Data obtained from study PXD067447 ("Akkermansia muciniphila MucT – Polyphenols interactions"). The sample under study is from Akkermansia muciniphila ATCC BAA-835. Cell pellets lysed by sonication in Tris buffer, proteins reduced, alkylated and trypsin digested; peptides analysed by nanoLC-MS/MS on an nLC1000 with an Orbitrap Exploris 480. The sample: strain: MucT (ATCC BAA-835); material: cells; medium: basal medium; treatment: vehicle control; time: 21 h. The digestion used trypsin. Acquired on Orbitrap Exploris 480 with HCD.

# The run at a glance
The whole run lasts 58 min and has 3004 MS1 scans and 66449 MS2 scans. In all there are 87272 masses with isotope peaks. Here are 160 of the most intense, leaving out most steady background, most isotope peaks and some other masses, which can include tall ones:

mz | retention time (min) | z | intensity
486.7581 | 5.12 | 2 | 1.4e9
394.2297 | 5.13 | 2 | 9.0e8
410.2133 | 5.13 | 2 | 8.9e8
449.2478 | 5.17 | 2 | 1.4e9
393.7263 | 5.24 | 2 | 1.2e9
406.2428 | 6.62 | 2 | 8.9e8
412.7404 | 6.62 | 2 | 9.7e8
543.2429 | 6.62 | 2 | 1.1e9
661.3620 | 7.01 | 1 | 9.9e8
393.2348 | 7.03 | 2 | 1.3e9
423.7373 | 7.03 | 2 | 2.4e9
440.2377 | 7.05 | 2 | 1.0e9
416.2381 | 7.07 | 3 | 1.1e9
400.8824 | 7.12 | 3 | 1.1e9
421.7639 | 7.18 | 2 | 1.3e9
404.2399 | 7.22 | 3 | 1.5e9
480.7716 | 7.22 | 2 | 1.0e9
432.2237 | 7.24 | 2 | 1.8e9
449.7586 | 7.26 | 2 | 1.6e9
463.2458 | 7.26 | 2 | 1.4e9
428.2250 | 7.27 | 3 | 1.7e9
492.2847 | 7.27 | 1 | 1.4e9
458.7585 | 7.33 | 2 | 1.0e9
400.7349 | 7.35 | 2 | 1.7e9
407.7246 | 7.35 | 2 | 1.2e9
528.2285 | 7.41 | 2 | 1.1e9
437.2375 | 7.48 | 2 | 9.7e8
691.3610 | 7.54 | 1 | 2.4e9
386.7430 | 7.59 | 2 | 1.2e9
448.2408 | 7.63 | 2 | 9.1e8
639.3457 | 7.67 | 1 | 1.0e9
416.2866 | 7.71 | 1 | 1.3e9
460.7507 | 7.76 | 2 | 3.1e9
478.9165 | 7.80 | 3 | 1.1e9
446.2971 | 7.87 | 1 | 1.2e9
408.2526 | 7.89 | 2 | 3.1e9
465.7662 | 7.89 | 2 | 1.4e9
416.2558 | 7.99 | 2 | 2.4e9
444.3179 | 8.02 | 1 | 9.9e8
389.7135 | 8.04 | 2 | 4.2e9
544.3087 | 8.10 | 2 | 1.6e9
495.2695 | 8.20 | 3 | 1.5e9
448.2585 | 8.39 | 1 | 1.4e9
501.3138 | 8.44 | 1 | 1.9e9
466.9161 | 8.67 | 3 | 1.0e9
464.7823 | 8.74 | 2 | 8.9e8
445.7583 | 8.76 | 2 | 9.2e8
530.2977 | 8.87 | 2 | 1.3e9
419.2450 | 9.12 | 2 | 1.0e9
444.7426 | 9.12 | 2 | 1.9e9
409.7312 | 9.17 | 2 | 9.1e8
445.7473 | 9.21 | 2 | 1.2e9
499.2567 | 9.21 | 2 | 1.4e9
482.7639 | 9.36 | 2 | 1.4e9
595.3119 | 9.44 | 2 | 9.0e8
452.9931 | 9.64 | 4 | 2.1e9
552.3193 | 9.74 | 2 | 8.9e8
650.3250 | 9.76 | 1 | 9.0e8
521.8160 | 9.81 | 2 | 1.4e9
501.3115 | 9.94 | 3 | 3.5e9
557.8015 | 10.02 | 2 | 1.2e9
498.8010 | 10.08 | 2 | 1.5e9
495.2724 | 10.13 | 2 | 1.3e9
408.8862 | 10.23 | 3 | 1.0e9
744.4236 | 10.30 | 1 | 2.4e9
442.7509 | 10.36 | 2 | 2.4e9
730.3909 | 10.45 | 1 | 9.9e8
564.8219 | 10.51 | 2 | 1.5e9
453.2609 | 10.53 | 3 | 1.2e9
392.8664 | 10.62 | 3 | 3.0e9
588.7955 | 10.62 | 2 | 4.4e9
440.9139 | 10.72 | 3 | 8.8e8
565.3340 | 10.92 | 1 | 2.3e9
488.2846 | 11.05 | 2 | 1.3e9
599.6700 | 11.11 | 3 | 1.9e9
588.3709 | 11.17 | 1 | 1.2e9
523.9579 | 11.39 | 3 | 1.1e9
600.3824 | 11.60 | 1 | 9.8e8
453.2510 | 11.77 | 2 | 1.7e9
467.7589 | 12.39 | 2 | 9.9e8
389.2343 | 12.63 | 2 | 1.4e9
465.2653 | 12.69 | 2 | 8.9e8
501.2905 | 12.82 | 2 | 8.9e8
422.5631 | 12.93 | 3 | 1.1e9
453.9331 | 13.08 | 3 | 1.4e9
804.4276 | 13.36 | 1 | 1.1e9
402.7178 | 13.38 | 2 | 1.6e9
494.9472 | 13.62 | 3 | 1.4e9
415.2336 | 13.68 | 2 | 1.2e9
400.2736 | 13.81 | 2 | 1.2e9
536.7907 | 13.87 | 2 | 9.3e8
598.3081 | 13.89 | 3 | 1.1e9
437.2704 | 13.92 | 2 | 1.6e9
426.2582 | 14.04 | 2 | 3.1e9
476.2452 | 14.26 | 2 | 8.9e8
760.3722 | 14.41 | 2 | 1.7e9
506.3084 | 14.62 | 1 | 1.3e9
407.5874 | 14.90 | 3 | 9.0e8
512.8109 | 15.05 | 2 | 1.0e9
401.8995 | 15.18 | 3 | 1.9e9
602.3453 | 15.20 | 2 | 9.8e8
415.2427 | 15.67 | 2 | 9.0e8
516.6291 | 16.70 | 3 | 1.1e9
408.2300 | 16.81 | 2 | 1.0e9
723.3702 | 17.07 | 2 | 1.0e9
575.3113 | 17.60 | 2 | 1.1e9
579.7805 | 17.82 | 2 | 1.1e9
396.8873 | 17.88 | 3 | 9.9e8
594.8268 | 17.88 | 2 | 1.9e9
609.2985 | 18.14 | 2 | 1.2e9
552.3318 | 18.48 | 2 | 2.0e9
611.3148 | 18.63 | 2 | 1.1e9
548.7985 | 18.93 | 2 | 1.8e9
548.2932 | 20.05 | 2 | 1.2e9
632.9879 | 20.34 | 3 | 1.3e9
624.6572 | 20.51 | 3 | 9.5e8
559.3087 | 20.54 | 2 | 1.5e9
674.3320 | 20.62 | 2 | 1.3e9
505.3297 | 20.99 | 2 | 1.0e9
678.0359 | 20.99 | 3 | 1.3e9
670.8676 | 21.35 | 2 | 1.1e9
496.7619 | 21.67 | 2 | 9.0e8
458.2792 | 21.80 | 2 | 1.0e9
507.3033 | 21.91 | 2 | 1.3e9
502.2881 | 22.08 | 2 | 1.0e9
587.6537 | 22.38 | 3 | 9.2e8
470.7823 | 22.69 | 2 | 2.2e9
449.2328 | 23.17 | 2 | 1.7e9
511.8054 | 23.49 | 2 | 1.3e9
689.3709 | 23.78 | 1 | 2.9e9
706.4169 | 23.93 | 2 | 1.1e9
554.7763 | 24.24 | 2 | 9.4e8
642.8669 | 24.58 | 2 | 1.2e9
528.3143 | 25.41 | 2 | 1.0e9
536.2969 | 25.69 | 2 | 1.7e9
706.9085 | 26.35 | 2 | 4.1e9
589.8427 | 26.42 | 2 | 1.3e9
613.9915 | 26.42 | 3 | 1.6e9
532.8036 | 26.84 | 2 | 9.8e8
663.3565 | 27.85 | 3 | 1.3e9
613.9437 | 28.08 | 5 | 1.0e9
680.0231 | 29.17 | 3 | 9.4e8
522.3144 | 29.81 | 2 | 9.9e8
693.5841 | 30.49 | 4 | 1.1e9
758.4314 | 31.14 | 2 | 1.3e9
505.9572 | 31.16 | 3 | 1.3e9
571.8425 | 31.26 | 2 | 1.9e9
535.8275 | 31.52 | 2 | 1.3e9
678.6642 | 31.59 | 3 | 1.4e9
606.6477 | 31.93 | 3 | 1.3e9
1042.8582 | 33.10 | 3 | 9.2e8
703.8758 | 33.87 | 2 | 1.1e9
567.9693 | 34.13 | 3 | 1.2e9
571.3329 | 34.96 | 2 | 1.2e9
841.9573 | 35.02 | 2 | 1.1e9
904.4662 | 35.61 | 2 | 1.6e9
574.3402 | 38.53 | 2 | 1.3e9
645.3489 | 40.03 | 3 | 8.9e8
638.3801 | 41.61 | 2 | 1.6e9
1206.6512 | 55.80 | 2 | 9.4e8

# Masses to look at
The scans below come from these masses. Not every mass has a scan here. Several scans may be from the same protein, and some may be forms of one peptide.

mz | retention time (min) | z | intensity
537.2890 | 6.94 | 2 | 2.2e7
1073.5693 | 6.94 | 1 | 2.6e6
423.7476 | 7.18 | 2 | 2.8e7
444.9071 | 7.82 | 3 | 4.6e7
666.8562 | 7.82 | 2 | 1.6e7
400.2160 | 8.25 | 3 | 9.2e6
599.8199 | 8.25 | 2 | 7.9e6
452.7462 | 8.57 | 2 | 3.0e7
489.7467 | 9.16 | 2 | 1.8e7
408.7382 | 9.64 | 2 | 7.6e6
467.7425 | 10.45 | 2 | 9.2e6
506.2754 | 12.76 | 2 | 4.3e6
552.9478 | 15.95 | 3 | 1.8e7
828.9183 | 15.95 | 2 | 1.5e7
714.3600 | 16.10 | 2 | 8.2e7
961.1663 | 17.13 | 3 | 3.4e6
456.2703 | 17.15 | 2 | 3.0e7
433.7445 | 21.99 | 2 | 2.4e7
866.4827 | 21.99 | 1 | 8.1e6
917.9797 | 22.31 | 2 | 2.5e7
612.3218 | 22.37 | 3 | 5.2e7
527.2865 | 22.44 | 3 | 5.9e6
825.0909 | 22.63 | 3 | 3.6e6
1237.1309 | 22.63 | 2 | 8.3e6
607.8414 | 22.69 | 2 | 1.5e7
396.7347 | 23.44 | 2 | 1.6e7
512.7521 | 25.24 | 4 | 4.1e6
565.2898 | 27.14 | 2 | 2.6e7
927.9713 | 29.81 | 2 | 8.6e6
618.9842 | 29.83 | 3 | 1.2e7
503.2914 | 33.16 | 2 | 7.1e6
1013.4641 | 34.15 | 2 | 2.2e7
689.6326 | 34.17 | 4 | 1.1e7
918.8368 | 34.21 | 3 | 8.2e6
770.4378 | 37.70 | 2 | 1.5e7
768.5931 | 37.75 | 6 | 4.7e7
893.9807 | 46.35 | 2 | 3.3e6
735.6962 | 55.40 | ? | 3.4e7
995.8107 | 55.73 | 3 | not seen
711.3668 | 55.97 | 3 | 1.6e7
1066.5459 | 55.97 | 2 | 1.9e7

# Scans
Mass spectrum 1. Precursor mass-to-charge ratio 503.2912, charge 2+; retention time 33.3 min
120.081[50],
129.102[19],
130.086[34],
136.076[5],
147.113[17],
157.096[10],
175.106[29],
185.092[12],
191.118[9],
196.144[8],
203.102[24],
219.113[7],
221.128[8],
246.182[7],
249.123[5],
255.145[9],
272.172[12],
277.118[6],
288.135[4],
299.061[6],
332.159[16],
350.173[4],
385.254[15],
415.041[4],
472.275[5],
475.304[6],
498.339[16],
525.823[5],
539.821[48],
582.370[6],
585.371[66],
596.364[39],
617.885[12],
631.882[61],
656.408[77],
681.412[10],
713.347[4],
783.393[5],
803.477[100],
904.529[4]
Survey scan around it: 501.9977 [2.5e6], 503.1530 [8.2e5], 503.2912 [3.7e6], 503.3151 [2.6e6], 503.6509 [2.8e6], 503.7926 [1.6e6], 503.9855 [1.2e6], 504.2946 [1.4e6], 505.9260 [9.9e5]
Annotated peaks:
ion	m/z
y2	272.172
y3	385.254
y4	498.339
y5	585.371
y6	656.408
y7	803.477
y8	904.529
b2	203.102
b3	350.173
y2-NH3	255.145
b2-H2O	185.092
b3-H2O	332.159
a2	175.106
internal FA-CO	191.118
internal FA	219.113
internal TF-CO	221.128
internal TF	249.123
imm F	120.081
Peptide call: TTFASLLPR (0.99)

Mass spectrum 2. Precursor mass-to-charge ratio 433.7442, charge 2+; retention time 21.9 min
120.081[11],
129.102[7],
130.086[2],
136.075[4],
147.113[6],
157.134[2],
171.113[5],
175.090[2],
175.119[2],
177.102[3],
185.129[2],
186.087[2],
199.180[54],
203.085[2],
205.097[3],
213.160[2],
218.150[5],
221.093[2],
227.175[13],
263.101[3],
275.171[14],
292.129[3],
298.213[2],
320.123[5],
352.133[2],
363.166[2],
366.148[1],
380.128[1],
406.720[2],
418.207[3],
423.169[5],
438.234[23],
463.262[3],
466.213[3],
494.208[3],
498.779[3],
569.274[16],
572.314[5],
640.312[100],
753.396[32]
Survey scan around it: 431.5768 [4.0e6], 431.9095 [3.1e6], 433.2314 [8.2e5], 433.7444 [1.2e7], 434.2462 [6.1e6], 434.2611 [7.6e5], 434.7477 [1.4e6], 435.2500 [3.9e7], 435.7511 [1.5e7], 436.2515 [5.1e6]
Annotated peaks:
ion	m/z
y1	147.113
y2	218.150
y3	275.171
y4	438.234
y5	569.274
y6	640.312
y7	753.396
b2	227.175
b3	298.213
y1-H2O	129.102
y1-NH3	130.086
a2	199.180
internal LA-CO	157.134
internal AM-CO	175.090
internal LA	185.129
internal AM	203.085
internal YG	221.093
internal YGA	292.129
internal MYG	352.133
internal AMY	366.148
internal AMYG	423.169
imm Y	136.075
Peptide call: LLAMYGAK (0.99)

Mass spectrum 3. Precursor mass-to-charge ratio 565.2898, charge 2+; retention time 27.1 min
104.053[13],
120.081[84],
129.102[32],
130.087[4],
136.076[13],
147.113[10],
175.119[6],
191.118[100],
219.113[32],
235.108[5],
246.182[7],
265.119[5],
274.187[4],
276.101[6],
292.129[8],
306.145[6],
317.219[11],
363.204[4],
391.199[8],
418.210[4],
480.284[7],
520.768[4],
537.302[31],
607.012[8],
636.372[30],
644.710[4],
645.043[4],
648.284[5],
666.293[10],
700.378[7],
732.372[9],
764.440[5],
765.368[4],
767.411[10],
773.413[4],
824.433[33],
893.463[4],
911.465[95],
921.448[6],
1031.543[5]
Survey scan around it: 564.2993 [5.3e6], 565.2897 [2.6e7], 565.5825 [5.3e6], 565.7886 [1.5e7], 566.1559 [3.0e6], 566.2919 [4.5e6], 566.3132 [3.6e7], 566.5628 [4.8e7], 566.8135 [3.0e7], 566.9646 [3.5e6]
Annotated peaks:
ion	m/z
y1	147.113
y2	246.182
y3	317.219
y4	480.284
y5	537.302
y6	636.372
y7	767.411
y8	824.433
y9	911.465
b2	219.113
b3	306.145
y1-H2O	129.102
y1-NH3	130.087
y9-H2O	893.463
y10-H2O++	520.768
a2	191.118
internal FS	235.108
internal SGM	276.101
internal FSG	292.129
internal VGYA	391.199
imm M	104.053
imm F	120.081
imm Y	136.076
Peptide call: AFSGMVGYAVK (0.99)

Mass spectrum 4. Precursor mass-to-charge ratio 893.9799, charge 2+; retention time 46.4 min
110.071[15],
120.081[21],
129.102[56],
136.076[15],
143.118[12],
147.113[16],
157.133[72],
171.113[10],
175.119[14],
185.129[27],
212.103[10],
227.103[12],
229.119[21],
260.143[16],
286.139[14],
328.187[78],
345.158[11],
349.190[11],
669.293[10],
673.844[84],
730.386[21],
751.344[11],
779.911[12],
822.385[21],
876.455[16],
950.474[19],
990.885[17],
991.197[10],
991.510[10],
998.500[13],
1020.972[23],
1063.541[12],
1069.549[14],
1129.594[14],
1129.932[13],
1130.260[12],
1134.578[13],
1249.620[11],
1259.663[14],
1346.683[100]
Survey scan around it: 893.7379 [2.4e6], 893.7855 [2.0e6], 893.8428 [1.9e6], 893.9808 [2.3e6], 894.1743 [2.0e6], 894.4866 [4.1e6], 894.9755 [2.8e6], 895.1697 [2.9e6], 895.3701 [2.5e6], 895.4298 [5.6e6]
Annotated peaks:
ion	m/z
y1	147.113
y3	349.190
y7	751.344
y8	822.385
y9	950.474
y12	1249.620
y13	1346.683
y13++	673.844
y14++	730.386
b2	229.119
b3	328.187
y1-H2O	129.102
y2-H2O	260.143
internal AL-CO	157.133
internal AL	185.129
internal AMAA	345.158
Peptide call: LDVLPDALKAMAAEAMK (0.99)

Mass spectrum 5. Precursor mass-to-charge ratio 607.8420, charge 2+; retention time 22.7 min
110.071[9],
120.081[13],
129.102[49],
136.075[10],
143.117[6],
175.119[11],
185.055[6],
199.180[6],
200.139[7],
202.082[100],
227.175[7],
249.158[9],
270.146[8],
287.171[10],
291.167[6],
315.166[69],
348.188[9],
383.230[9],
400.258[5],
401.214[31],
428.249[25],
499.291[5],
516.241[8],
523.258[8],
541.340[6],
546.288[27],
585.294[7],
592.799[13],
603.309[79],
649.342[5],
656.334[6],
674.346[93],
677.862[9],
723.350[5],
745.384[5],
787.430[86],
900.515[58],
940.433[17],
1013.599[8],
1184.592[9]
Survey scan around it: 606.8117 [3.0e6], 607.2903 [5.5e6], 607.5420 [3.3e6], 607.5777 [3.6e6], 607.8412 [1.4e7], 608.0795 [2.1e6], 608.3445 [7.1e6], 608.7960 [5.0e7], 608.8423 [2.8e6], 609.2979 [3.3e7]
Annotated peaks:
ion	m/z
y3	291.167
y4	348.188
y6	546.288
y7	603.309
y8	674.346
y9	787.430
y10	900.515
y11	1013.599
b2	202.082
b3	315.166
b4	428.249
b5	541.340
y1-H2O	129.102
y7-H2O	585.294
y8-H2O	656.334
b2-NH3	185.055
a3	287.171
a4	400.258
internal IL-CO	199.180
internal IL	227.175
Peptide call: SNILLAGPTGSGK (0.99)

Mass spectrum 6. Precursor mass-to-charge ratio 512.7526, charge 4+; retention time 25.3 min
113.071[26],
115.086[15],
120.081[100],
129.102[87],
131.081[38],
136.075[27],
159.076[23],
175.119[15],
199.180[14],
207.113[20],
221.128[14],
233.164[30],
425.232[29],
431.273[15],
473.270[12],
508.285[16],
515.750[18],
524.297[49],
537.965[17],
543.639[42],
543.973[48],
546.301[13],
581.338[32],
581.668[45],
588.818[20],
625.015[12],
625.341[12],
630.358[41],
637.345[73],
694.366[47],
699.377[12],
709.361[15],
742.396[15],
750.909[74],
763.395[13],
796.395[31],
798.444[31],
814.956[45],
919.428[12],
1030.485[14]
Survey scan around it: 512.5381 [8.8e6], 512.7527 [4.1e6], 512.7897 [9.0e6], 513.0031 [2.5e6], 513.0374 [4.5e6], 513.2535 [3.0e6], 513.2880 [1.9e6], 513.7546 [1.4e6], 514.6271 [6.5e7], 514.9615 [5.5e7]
Annotated peaks:
ion	m/z
y4	431.273
y5	546.301
y6	709.361
y7	796.395
y9	1030.485
y9++	515.750
b9	919.428
y1-H2O	129.102
a2	115.086
imm F	120.081
imm Y	136.075
Peptide call: AAGRLDYDGVSFSYDGARK (0.90)

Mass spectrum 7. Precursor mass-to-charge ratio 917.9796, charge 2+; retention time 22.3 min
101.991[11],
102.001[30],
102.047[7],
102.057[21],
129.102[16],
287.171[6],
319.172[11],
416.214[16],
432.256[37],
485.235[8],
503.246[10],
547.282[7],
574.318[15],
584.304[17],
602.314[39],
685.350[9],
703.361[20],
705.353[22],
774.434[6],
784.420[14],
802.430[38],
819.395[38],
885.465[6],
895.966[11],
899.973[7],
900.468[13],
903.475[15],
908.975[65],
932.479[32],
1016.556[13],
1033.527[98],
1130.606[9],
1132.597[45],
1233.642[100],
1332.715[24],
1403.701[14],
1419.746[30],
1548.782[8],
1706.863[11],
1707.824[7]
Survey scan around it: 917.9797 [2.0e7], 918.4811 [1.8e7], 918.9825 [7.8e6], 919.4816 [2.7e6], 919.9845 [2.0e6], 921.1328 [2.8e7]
Annotated peaks:
ion	m/z
y3	319.172
y4	432.256
y5	547.282
y7	705.353
y8	819.395
y9	932.479
y10	1033.527
y11	1132.597
y12	1233.642
y13	1332.715
y14	1419.746
y15	1548.782
y17	1706.863
b3	287.171
b4	416.214
b5	503.246
b6	602.314
b7	703.361
b8	802.430
b9	903.475
b10	1016.556
b11	1130.606
b14	1403.701
b5-H2O	485.235
b6-H2O	584.304
b7-H2O	685.350
b8-H2O	784.420
b9-H2O	885.465
a6	574.318
a8	774.434
precursor-H2O++	908.975
Peptide call: KGTESVTVTLNGTDISGR (0.99)

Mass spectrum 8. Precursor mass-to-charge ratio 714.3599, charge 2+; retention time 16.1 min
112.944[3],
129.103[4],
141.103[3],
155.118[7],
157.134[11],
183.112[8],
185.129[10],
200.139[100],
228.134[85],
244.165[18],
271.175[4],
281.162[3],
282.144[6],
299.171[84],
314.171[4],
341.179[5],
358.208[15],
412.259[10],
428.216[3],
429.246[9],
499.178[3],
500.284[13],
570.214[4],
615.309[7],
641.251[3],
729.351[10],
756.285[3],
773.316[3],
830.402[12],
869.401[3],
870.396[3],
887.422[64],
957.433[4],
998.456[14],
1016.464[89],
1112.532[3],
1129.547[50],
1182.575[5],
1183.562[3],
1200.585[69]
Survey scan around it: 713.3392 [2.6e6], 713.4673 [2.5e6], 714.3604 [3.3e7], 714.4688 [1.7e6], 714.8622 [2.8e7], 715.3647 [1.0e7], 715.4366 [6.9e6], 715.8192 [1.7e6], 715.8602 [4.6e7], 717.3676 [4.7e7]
Annotated peaks:
ion	m/z
y2	244.165
y3	358.208
y4	429.246
y5	500.284
y6	615.309
y7	729.351
y8	830.402
y9	887.422
y10	1016.464
y11	1129.547
y12	1200.585
b2	228.134
b3	299.171
b4	412.259
y1-H2O	129.103
y3-NH3	341.179
y9-NH3	870.396
y10-H2O	998.456
y12-H2O	1182.575
y12-NH3	1183.562
b3-H2O	281.162
b3-NH3	282.144
a2	200.139
a3	271.175
internal IA-CO	157.134
internal IA	185.129
internal AIE	314.171
Peptide call: NIAIEGTNDAANPK (0.99)

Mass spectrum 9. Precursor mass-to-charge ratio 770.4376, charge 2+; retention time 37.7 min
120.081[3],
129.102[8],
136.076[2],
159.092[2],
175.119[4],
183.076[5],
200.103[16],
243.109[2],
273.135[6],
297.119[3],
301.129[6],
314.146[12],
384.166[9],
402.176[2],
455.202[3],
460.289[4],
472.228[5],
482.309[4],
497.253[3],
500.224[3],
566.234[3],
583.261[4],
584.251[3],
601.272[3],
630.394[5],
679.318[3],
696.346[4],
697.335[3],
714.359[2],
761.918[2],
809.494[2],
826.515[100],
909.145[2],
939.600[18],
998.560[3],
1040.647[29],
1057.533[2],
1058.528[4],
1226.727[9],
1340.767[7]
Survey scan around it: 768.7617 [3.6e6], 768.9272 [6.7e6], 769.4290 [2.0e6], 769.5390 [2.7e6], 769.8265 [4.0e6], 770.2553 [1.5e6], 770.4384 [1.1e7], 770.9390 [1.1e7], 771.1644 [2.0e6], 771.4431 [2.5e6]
Annotated peaks:
ion	m/z
y1	175.119
y4	460.289
y6	630.394
y8	826.515
y9	939.600
y10	1040.647
y11	1226.727
y12	1340.767
b2	200.103
b3	314.146
b4	500.224
b5	601.272
b6	714.359
y8-NH3	809.494
b2-NH3	183.076
b3-NH3	297.119
b5-H2O	583.261
b5-NH3	584.251
b6-H2O	696.346
b6-NH3	697.335
a4	472.228
precursor-NH3++	761.918
internal QN	243.109
internal NW-CO	273.135
internal NW	301.129
internal NWT-H2O	384.166
internal NWT	402.176
imm W	159.092
Peptide call: AQNWTIPVGITIAR (0.99)

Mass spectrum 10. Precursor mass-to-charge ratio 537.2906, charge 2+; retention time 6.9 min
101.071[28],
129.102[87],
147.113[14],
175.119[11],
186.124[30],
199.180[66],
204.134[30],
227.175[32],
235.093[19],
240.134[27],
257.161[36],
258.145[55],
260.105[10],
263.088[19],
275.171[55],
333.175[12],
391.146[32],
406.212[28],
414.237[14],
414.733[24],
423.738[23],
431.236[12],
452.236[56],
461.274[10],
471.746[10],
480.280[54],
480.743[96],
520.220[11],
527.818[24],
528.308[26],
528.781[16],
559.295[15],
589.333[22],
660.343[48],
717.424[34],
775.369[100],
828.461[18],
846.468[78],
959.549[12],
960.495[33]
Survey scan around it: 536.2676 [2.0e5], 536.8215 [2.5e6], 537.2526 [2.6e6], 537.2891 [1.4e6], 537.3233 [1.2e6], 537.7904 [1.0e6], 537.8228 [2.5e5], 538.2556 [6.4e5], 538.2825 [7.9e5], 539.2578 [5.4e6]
Annotated peaks:
ion	m/z
y1	175.119
y4	431.236
y5	559.295
y6	660.343
y7	775.369
y8++	452.236
y9	960.495
y9++	480.743
b4	414.237
b5++	258.145
y9-H2O++	471.746
imm Q	101.071
Peptide call: IGKDTQNAAR (0.99)

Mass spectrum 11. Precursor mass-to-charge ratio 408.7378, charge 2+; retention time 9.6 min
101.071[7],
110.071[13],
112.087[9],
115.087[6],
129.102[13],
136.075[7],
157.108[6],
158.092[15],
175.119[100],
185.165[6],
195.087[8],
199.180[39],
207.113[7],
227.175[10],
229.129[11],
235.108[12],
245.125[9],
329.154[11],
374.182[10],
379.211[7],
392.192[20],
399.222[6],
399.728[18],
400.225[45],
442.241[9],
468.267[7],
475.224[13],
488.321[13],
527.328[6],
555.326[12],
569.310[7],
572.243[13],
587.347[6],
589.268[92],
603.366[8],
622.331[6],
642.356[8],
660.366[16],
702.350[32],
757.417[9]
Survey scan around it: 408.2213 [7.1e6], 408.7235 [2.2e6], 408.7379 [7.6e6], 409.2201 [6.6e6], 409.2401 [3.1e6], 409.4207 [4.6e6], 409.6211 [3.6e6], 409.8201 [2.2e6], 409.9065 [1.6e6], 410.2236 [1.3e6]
Annotated peaks:
ion	m/z
y1	175.119
y4	488.321
y6	660.366
b3	329.154
b4	442.241
b5	555.326
b6	642.356
y1-H2O	157.108
y1-NH3	158.092
y2-NH3	245.125
a5	527.328
precursor-H2O++	399.728
precursor-NH3++	400.225
internal GDLI	399.222
imm R-NH3	112.087
Peptide call: RGDLISR (0.99)

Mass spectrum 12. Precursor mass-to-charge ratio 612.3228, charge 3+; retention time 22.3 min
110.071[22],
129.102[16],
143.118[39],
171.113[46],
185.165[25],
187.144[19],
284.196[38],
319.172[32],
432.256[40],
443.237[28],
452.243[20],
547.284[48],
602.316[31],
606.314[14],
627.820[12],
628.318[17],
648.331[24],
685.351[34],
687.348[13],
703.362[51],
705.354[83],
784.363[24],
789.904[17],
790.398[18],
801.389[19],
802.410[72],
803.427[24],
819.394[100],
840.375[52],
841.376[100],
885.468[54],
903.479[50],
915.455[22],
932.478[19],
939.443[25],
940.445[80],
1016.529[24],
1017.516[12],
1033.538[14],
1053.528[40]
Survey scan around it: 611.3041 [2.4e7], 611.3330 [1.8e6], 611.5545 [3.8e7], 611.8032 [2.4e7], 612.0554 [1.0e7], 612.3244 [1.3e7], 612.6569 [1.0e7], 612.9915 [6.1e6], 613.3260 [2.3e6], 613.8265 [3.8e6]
The same neutral mass as scan 7, in a different charge state and at about the same time. The peaks in common include that scan's b7, b9, y3, y4, y5, y7, y8 and y9.
Annotated peaks:
ion	m/z
y3	319.172
y4	432.256
y5	547.284
y6	648.331
y7	705.354
y8	819.394
y9	932.478
b6	602.316
b7	703.362
b9	903.479
b9++	452.243
b16++	802.410
y7-H2O	687.348
y8-H2O	801.389
y9-NH3	915.455
b7-H2O	685.351
b9-H2O	885.468
b9-H2O++	443.237
precursor-H2O+++	606.314
Peptide call: KGTESVTVTLNGTDISGR (0.99)

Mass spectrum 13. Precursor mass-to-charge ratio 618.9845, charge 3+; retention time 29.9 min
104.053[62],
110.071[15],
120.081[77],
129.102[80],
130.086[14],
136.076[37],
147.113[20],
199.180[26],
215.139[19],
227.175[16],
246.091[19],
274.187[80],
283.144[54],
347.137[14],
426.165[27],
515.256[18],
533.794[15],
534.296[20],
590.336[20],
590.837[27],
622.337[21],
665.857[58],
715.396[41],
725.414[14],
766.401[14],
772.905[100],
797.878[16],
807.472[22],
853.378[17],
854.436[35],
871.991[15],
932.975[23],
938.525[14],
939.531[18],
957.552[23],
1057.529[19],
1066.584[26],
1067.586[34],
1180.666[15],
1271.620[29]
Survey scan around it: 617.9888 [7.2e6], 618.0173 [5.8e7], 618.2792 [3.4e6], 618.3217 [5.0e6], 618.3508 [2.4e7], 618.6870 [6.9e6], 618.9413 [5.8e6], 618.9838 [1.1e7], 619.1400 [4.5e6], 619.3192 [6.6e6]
Annotated peaks:
ion	m/z
y2	274.187
y12++	622.337
y13++	665.857
y14++	715.396
y15++	772.905
y16++	854.436
b3	426.165
a2	283.144
imm F	120.081
imm Y	136.076
Peptide call: FYDVSSGALRVDGVDVR (0.90)

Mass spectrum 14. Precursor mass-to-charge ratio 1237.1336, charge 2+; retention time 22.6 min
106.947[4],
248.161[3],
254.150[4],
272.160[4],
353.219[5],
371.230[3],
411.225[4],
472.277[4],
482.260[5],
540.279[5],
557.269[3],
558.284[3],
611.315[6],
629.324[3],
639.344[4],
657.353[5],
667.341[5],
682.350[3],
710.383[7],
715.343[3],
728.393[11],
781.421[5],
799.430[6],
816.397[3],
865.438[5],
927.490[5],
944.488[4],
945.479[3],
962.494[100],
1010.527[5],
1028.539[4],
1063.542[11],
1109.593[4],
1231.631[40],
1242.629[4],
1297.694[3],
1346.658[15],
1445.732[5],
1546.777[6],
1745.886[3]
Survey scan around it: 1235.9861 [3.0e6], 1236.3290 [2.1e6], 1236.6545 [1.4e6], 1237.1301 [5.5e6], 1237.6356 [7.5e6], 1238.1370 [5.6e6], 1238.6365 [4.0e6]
Annotated peaks:
ion	m/z
y2	248.161
y3	411.225
y4	482.260
y6	667.341
y8	865.438
y9	962.494
y10	1063.542
y12	1231.631
y13	1346.658
y14	1445.732
y15	1546.777
y17	1745.886
b3	272.160
b4	371.230
b5	472.277
b7	657.353
b8	728.393
b9	799.430
b10	927.490
b11	1028.539
b13	1242.629
y9-H2O	944.488
b3-H2O	254.150
b4-H2O	353.219
b7-H2O	639.344
b8-H2O	710.383
b9-H2O	781.421
b11-H2O	1010.527
b12-H2O	1109.593
Peptide call: AVTVTGQAAQTVDPATPPTGQAYTK (0.99)

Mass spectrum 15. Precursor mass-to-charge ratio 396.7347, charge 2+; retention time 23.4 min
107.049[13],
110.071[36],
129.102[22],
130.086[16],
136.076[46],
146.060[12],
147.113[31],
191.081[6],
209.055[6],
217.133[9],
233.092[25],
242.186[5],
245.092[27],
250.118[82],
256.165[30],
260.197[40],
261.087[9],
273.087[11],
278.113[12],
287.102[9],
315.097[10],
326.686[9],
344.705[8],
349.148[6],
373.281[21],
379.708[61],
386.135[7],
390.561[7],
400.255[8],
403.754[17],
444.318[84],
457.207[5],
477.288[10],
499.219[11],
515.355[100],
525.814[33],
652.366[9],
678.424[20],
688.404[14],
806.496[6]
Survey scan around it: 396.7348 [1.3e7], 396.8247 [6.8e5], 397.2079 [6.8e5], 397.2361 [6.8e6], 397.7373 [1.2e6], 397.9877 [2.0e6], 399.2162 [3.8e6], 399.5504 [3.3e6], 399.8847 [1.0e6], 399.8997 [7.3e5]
Annotated peaks:
ion	m/z
y1	147.113
y2	260.197
y3	373.281
y4	444.318
y5	515.355
y6	678.424
b2	278.113
b3	349.148
y1-H2O	129.102
y1-NH3	130.086
y2-H2O	242.186
b2-NH3	261.087
a2	250.118
internal AAL	256.165
imm Y	136.076
Peptide call: NYAALLK (0.99)

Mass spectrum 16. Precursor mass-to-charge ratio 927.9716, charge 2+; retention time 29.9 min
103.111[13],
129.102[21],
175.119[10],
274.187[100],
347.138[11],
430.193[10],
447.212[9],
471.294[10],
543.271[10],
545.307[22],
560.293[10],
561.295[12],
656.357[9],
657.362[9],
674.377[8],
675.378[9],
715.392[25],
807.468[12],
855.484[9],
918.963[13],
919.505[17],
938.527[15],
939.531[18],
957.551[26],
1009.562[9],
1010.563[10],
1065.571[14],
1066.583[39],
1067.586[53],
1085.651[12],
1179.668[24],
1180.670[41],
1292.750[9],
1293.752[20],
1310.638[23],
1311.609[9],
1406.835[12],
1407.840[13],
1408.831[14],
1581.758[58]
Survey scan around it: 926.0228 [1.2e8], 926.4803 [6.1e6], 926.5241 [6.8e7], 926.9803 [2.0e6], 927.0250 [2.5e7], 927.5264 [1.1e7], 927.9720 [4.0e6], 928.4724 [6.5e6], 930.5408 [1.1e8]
Annotated peaks:
ion	m/z
y1	175.119
y2	274.187
y5	545.307
y14++	715.392
b12	1310.638
b15	1581.758
precursor-H2O++	918.963
Peptide call: FYDVSSGALRVDGVDVR (0.90)

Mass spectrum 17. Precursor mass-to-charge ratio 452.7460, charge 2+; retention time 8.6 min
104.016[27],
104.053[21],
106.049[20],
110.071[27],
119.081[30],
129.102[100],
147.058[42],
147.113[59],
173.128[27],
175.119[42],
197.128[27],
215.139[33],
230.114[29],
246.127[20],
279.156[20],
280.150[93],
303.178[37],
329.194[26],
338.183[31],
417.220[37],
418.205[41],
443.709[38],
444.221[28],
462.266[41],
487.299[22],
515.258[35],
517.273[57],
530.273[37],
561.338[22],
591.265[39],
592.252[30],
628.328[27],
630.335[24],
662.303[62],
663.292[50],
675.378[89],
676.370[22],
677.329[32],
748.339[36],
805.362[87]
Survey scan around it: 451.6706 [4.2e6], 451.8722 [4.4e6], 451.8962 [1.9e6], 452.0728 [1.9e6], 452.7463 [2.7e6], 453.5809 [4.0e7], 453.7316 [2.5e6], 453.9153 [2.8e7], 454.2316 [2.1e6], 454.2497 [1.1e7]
Annotated peaks:
ion	m/z
y1	175.119
y4	462.266
y5	561.338
y6	675.378
b2	230.114
Peptide call: TQNVSVTR (0.99)

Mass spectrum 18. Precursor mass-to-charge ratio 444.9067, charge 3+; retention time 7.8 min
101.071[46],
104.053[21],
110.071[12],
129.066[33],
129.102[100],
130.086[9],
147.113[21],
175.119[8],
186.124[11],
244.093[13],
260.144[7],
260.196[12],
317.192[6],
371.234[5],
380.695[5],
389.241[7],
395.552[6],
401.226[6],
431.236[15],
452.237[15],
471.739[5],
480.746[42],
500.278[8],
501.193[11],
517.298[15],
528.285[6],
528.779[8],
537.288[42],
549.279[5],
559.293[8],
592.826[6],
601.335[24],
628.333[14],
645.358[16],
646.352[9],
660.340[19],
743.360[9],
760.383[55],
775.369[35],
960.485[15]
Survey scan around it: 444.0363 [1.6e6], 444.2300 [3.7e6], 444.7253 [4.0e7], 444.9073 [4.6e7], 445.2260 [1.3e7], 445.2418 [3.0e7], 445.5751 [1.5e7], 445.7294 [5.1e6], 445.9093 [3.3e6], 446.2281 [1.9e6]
Compared with scan 10, this peptide measures about 259.13 Da heavier. Shared peaks include scan 10's y1, y4, y5, y6, y7, y8++, y9 and y9++.
Annotated peaks:
ion	m/z
y1	175.119
y3	317.192
y4	431.236
y5	559.293
y6	660.340
y7	775.369
y8++	452.237
y9	960.485
y9++	480.746
y10++	537.288
y11++	601.335
y11+++	401.226
b2	260.144
y9-H2O++	471.739
y10-H2O++	528.285
y10-NH3++	528.779
y11-NH3++	592.826
imm Q	101.071
imm M	104.053
Peptide call: MKIGKDTQNAAR (0.99)
Probable co-eluting peptide: GADQQEIK [z=2] - b2 129.066, y1 147.113, b3 244.093, y2 260.196, y3 389.241, y4 517.298, y5 645.358, y6 760.383

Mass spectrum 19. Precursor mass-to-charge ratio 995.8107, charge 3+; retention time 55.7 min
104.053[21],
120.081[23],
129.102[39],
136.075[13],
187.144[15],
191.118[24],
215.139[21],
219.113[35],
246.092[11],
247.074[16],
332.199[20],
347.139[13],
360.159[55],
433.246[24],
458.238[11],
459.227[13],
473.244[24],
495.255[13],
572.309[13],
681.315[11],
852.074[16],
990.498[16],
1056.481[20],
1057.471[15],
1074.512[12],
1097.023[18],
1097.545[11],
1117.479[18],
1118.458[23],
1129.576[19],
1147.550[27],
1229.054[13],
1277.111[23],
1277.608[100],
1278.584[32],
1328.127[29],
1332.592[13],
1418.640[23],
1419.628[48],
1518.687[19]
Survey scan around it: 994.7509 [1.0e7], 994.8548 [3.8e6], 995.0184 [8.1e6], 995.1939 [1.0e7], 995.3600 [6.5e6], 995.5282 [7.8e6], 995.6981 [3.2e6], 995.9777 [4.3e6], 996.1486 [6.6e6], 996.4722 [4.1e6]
Annotated peaks:
ion	m/z
y10	1056.481
y23++	1277.111
b2	219.113
b3	332.199
b4	433.246
a2	191.118
imm M	104.053
imm F	120.081
imm Y	136.075
Peptide call: AFITPYTGIEFMTSELKGFSESGPYGR (0.60)

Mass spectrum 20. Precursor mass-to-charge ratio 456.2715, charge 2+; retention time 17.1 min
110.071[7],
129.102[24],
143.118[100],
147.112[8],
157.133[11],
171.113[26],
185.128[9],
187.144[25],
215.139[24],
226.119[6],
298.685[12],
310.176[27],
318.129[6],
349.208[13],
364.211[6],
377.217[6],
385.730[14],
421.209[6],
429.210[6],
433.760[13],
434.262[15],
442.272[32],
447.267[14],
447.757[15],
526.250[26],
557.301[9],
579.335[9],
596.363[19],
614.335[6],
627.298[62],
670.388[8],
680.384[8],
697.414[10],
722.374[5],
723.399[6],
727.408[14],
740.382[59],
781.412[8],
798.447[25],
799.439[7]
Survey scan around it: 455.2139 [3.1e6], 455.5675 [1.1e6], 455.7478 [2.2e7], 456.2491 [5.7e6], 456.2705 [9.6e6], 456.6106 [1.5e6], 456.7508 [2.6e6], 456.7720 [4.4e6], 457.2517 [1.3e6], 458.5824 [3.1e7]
Annotated peaks: none
Peptide call: no reliable match

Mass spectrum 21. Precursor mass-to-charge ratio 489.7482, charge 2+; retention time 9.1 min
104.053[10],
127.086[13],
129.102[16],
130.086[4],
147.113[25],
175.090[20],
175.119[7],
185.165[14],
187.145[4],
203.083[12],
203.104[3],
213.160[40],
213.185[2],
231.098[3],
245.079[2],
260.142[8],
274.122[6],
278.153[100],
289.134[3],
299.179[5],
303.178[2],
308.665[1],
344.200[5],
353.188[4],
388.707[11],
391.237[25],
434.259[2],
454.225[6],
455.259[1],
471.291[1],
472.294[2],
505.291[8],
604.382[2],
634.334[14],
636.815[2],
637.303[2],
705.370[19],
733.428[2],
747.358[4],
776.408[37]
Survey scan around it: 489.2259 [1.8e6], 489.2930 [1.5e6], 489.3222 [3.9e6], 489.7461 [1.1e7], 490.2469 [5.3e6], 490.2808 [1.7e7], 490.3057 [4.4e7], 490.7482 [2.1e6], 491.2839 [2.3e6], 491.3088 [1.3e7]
Annotated peaks:
ion	m/z
y1	175.119
y4	505.291
y5	634.334
y6	705.370
y6++	353.188
y7	776.408
y7++	388.707
y8++	454.225
b2	203.083
b3	274.122
y5-H2O++	308.665
a2	175.090
imm M	104.053
Peptide call: AMAAEAMKR (0.99)

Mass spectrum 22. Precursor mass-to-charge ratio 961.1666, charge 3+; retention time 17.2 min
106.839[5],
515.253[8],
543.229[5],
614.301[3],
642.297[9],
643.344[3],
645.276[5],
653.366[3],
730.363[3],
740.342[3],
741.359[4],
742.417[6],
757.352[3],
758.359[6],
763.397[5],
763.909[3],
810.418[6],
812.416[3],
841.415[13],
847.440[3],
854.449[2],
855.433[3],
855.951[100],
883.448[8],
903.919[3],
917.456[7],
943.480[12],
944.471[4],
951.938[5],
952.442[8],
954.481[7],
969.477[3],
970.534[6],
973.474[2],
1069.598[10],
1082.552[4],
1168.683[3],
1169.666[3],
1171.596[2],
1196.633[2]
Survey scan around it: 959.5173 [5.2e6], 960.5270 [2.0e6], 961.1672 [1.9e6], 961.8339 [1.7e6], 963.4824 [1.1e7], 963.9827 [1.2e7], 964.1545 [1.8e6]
Annotated peaks: none
Peptide call: no peptide assigned

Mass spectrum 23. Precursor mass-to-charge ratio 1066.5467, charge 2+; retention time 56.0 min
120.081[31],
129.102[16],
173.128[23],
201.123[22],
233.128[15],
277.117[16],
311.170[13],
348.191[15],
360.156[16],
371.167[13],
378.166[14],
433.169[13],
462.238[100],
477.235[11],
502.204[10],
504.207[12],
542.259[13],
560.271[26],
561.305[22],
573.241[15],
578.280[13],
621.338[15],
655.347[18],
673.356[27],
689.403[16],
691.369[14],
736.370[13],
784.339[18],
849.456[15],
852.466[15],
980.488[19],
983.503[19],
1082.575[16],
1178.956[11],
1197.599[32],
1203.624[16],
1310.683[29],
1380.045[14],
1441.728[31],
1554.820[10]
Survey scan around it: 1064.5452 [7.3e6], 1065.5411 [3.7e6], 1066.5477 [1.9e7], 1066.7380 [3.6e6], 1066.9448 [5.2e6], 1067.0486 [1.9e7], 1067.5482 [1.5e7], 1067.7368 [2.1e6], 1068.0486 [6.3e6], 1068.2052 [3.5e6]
Annotated peaks:
ion	m/z
y4	462.238
y5	561.305
y6	689.403
y7	852.466
y8	983.503
y9	1082.575
y10	1197.599
y11	1310.683
y12	1441.728
y13	1554.820
b2	201.123
b3	348.191
b4	477.235
b5	578.280
b6	691.369
y1-H2O	129.102
b5-H2O	560.271
b6-H2O	673.356
a2	173.128
internal FE	277.117
internal MLD	360.156
internal FET	378.166
imm F	120.081
Peptide call: SIFETLMLDVMYKVPSMK (0.99)

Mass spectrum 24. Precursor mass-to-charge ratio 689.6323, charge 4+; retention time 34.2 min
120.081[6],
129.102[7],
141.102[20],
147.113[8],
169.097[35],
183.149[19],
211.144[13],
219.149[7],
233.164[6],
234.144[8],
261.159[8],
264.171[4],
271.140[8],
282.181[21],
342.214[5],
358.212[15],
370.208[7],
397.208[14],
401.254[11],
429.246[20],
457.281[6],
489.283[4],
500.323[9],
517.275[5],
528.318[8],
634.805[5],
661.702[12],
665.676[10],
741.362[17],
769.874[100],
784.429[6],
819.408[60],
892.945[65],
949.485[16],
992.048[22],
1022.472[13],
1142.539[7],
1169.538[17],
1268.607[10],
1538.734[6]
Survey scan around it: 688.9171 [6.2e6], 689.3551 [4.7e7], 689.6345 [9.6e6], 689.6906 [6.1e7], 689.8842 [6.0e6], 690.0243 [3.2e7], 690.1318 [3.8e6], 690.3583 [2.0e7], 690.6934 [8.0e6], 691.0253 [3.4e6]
Annotated peaks: none
Peptide call: none found

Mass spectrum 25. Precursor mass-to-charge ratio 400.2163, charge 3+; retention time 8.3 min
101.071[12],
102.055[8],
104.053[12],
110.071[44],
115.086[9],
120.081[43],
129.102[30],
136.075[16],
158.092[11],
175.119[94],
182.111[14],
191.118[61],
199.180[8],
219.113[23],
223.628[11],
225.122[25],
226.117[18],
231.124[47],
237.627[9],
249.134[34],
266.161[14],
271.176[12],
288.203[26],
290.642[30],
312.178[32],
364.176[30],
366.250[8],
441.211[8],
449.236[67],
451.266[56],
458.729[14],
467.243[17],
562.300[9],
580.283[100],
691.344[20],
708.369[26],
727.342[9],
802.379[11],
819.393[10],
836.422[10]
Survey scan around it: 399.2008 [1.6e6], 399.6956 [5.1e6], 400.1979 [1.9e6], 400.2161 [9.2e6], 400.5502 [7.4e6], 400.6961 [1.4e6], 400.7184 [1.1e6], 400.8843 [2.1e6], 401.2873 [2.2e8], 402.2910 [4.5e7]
Annotated peaks:
ion	m/z
y1	175.119
y2	288.203
y3	451.266
y5	708.369
y6	836.422
y7++	467.243
b2	266.161
b3++	182.111
y1-NH3	158.092
y2-NH3	271.176
y4-H2O	562.300
y5-NH3	691.344
y6-NH3	819.393
y7-NH3++	458.729
b2-NH3	249.134
b4-NH3++	237.627
internal PQ	226.117
imm Q	101.071
imm E	102.055
imm H	110.071
imm Y	136.075
Peptide call: KHPQQEYIR (0.99)

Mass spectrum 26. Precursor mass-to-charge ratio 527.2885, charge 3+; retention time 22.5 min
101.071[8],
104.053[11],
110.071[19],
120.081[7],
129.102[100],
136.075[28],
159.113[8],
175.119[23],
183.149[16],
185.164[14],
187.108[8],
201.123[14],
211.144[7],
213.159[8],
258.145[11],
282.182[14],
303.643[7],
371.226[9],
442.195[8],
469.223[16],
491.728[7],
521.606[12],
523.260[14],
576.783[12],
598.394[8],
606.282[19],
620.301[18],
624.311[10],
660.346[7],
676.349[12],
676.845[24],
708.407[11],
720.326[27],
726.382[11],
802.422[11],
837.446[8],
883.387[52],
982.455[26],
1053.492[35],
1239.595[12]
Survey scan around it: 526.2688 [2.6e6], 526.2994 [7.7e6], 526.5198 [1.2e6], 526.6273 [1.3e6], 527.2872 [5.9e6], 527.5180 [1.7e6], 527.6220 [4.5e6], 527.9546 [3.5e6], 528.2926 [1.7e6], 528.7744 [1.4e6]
Annotated peaks:
ion	m/z
y1	175.119
y3	469.223
y4	606.282
y4++	303.643
y5	720.326
y6	883.387
y6++	442.195
y7	982.455
y7++	491.728
y8	1053.492
y9++	576.783
y10	1239.595
y10++	620.301
y11++	676.845
y12++	726.382
b6	598.394
b2-NH3	211.144
precursor-NH3+++	521.606
internal SV-CO	159.113
internal VL-CO	185.164
internal SV	187.108
internal LS	201.123
internal VL	213.159
internal SVA	258.145
internal LSVA	371.226
imm M	104.053
imm H	110.071
imm Y	136.075
Peptide call: KVLSVAVYNHYMR (0.99)

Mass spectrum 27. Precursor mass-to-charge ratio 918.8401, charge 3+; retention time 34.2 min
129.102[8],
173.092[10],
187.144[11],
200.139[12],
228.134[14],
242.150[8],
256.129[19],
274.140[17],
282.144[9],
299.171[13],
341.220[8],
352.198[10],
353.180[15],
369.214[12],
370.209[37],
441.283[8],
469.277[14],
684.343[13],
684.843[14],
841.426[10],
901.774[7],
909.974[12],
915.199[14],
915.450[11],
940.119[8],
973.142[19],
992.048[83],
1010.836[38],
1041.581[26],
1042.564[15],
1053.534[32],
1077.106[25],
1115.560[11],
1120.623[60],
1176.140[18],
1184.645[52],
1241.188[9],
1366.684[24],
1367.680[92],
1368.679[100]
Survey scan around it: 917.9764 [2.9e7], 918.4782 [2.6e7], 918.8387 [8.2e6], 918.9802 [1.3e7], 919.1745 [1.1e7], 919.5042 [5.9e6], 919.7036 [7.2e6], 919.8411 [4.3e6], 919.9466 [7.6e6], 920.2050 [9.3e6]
Annotated peaks:
ion	m/z
y17++	992.048
y18++	1041.581
y19++	1077.106
y20++	1120.623
y21++	1184.645
y22++	1241.188
b2	173.092
b3	274.140
y21-NH3++	1176.140
b3-H2O	256.129
b4-H2O	369.214
internal IQAK	441.283
Peptide call: TATIQSAVPLTEEERSLIQAKLEAR (0.90)
Probable co-eluting peptide: QVAAVPGTAFGASGEGFLR [z=2] - b2 228.134, b3 299.171, b4 370.209, b5 469.277, y14 1366.684

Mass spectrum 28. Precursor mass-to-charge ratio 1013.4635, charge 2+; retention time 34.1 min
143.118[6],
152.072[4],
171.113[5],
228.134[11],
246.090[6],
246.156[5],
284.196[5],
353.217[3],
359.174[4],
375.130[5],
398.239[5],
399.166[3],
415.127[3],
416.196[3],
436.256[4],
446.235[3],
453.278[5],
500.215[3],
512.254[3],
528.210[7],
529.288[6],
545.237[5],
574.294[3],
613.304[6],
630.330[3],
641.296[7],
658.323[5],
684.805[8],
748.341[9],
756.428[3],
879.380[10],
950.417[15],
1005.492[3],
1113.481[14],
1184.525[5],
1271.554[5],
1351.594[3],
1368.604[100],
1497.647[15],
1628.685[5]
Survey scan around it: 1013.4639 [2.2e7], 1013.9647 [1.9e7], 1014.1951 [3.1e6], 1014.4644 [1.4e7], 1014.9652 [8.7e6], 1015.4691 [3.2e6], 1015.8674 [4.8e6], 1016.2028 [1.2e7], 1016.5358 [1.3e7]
Annotated peaks:
ion	m/z
y2	246.156
y4	446.235
y5	574.294
y6	748.341
y7	879.380
y8	950.417
y9	1113.481
y10	1184.525
y11	1271.554
y12	1368.604
y12++	684.805
y13	1497.647
y14	1628.685
b2	171.113
b3	284.196
b4	398.239
b6	658.323
b5-NH3	512.254
b6-NH3	641.296
a2	143.118
a6	630.330
internal LN	228.134
internal NM	246.090
internal LNM	359.174
Peptide call: GILNMEPSAYAMC[+71.0371]QAEAR (0.90)

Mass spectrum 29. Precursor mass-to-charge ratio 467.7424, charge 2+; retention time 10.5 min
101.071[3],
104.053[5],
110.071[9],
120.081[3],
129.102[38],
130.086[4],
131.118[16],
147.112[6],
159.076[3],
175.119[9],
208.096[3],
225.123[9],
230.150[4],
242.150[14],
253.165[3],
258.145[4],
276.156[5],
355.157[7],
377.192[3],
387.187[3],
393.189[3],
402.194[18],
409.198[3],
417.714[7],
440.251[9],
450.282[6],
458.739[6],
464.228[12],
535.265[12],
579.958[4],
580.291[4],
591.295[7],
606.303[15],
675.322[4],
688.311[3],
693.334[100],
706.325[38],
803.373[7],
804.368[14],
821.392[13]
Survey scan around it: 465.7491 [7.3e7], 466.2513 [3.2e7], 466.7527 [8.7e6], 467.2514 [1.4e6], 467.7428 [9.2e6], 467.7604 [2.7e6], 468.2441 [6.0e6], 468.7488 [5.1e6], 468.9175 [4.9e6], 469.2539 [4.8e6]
Annotated peaks:
ion	m/z
y1	175.119
y3	377.192
y4	464.228
y5	535.265
y6	606.303
y7	693.334
y8	821.392
b2	242.150
y7-H2O	675.322
y8-NH3	804.368
y8-H2O++	402.194
b2-NH3	225.123
precursor-H2O++	458.739
internal SA	159.076
imm Q	101.071
imm M	104.053
Peptide call: IQSAASMAR (0.99)

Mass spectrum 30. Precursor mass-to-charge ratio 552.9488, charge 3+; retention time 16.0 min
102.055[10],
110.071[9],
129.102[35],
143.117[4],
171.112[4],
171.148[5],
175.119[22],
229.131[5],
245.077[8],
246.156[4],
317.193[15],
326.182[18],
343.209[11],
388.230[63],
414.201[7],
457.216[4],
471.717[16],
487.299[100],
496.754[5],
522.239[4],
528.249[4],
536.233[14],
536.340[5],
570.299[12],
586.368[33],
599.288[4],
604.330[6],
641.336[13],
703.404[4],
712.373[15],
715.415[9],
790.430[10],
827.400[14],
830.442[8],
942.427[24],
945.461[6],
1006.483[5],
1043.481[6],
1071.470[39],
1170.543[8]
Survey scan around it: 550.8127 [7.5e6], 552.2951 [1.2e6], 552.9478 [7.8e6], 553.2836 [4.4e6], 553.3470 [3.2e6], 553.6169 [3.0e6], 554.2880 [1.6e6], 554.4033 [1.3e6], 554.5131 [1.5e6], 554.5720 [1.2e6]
Annotated peaks:
ion	m/z
y1	175.119
y2	246.156
y3	317.193
y4	388.230
y5	487.299
y6	586.368
y7	715.415
y8	830.442
y9	945.461
b2	171.112
b5	570.299
b6	641.336
b7	712.373
b8	827.400
b8++	414.201
b9	942.427
b9++	471.717
b10	1071.470
b10++	536.233
b11	1170.543
y2-NH3	229.131
a2	143.117
a10	1043.481
internal DE	245.077
internal GRQD	457.216
imm E	102.055
Peptide call: LGRQDAADDEVVAAAR (0.99)

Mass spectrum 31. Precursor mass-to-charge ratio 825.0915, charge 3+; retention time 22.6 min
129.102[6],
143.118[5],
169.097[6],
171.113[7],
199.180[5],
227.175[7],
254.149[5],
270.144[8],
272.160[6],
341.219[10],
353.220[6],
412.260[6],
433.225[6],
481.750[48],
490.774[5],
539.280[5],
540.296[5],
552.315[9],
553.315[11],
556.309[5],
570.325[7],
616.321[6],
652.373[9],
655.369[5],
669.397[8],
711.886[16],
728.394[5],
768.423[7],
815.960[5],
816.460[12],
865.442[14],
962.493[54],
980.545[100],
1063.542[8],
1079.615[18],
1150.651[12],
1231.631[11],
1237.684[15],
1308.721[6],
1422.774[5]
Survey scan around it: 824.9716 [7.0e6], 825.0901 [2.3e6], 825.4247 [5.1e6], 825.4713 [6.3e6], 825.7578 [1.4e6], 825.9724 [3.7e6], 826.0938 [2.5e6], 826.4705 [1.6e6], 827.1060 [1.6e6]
The same neutral mass as scan 14, in a different charge state and at about the same time. The peaks in common include that scan's b3, b8, y8, y9, y10 and y12.
Annotated peaks:
ion	m/z
y8	865.442
y8++	433.225
y9	962.493
y9++	481.750
y10	1063.542
y12	1231.631
y12++	616.321
b2	171.113
b3	272.160
b8	728.394
y1-H2O	129.102
b3-H2O	254.149
b4-H2O	353.220
a2	143.118
internal PAT	270.144
Peptide call: AVTVTGQAAQTVDPATPPTGQAYTK (0.90)
Probable co-eluting peptide: LLNASAVPCKVHLGAR [z=2] - b2 227.175, b3 341.219, b6 570.325, b7 669.397, y9 980.545, y10 1079.615, y11 1150.651, y12 1237.684, y13 1308.721

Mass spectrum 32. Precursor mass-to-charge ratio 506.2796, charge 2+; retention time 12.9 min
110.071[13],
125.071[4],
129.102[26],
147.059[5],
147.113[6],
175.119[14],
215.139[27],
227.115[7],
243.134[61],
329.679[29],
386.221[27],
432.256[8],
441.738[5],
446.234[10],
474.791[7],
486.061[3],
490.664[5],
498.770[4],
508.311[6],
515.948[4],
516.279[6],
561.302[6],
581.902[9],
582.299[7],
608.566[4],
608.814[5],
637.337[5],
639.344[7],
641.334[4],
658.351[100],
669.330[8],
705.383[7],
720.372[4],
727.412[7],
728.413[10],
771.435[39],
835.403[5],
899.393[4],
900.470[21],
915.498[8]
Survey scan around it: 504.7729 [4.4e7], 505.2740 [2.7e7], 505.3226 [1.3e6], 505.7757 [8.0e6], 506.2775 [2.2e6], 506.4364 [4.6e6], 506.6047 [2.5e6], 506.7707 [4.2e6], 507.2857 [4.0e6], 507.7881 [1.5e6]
Annotated peaks: none
Peptide call: unidentified

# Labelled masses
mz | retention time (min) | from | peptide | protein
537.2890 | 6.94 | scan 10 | IGKDTQNAAR | F0F1-type ATP synthase delta subunit-like protein (B2UNX7)
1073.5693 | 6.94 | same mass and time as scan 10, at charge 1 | IGKDTQNAAR | F0F1-type ATP synthase delta subunit-like protein (B2UNX7)
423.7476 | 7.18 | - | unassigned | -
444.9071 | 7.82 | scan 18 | MKIGKDTQNAAR | F0F1-type ATP synthase delta subunit-like protein (B2UNX7)
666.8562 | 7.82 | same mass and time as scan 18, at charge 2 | MKIGKDTQNAAR | F0F1-type ATP synthase delta subunit-like protein (B2UNX7)
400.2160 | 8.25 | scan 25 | KHPQQEYIR | clpX
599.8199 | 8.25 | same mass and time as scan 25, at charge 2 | KHPQQEYIR | clpX
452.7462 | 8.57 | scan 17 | TQNVSVTR | clpX
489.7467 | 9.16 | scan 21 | AMAAEAMKR | clpX
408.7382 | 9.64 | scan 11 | RGDLISR | ABC transporter related (B2ULV6)
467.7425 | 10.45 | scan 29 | IQSAASMAR | Outer membrane autotransporter barrel domain protein (B2UPY9)
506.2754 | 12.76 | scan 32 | unassigned | -
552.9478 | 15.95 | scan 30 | LGRQDAADDEVVAAAR | ABC transporter related (B2ULV6)
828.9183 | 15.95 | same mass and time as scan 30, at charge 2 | LGRQDAADDEVVAAAR | ABC transporter related (B2ULV6)
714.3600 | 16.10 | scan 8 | NIAIEGTNDAANPK | Outer membrane autotransporter barrel domain protein (B2UPY9)
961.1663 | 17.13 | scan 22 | unassigned | -
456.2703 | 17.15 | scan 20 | unassigned | -
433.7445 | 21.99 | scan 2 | LLAMYGAK | clpX
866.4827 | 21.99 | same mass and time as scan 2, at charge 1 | LLAMYGAK | clpX
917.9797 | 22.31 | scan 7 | KGTESVTVTLNGTDISGR | Outer membrane autotransporter barrel domain protein (B2UPY9)
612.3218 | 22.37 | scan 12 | KGTESVTVTLNGTDISGR | Outer membrane autotransporter barrel domain protein (B2UPY9)
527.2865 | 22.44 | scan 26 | KVLSVAVYNHYMR | clpX
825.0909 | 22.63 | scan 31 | AVTVTGQAAQTVDPATPPTGQAYTK | Outer membrane autotransporter barrel domain protein (B2UPY9)
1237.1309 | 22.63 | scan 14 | AVTVTGQAAQTVDPATPPTGQAYTK | Outer membrane autotransporter barrel domain protein (B2UPY9)
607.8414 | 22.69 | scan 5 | SNILLAGPTGSGK | clpX
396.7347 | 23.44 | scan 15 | NYAALLK | F0F1-type ATP synthase delta subunit-like protein (B2UNX7)
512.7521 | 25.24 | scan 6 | AAGRLDYDGVSFSYDGARK | ABC transporter related (B2ULV6)
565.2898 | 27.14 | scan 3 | AFSGMVGYAVK | F0F1-type ATP synthase delta subunit-like protein (B2UNX7)
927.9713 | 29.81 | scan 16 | FYDVSSGALRVDGVDVR | ABC transporter related (B2ULV6)
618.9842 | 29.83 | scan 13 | FYDVSSGALRVDGVDVR | ABC transporter related (B2ULV6)
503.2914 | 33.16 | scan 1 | TTFASLLPR | ABC transporter related (B2ULV6)
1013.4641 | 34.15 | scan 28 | GILNMEPSAYAMC[+71.0371]QAEAR | clpX
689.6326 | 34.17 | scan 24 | unassigned | -
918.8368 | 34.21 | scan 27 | TATIQSAVPLTEEERSLIQAKLEAR | F0F1-type ATP synthase delta subunit-like protein (B2UNX7)
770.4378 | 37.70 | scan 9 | AQNWTIPVGITIAR | Outer membrane autotransporter barrel domain protein (B2UPY9)
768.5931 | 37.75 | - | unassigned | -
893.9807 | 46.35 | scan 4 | LDVLPDALKAMAAEAMK | clpX
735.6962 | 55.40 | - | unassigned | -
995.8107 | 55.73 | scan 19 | AFITPYTGIEFMTSELKGFSESGPYGR (uncertain) | Outer membrane autotransporter barrel domain protein (B2UPY9), if the peptide is right
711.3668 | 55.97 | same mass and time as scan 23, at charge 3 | SIFETLMLDVMYKVPSMK | clpX
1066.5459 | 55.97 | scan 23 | SIFETLMLDVMYKVPSMK | clpX

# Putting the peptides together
- Scans 1, 6, 11, 13, 16 and 30: 5 peptides of ABC transporter related (Amuc_0156, B2ULV6). These scans cover residues 133-139, 353-371, 397-422 and 453-468 of its 594 residues.
- Scans 2, 4, 5, 17, 21, 23, 25, 26 and 28: 9 peptides of ATP-dependent Clp protease ATP-binding subunit ClpX (clpX, B2UQZ1). These scans cover residues 60-77, 121-133, 154-166, 234-241, 270-278, 381-406 and 415-432 of its 456 residues.
- Scans 3, 10, 15, 18 and 27: 5 peptides of F0F1-type ATP synthase delta subunit-like protein (Amuc_0509, B2UNX7). These scans cover residues 1-12, 43-60 and 63-87 of its 135 residues.
- Scans 7, 8, 9, 12, 14, 29 and 31: 5 peptides of Outer membrane autotransporter barrel domain protein (Amuc_0687, B2UPY9). These scans cover residues 130-143, 167-191, 613-630, 738-746 and 940-953 of its 1044 residues. Scan 19 may belong here too.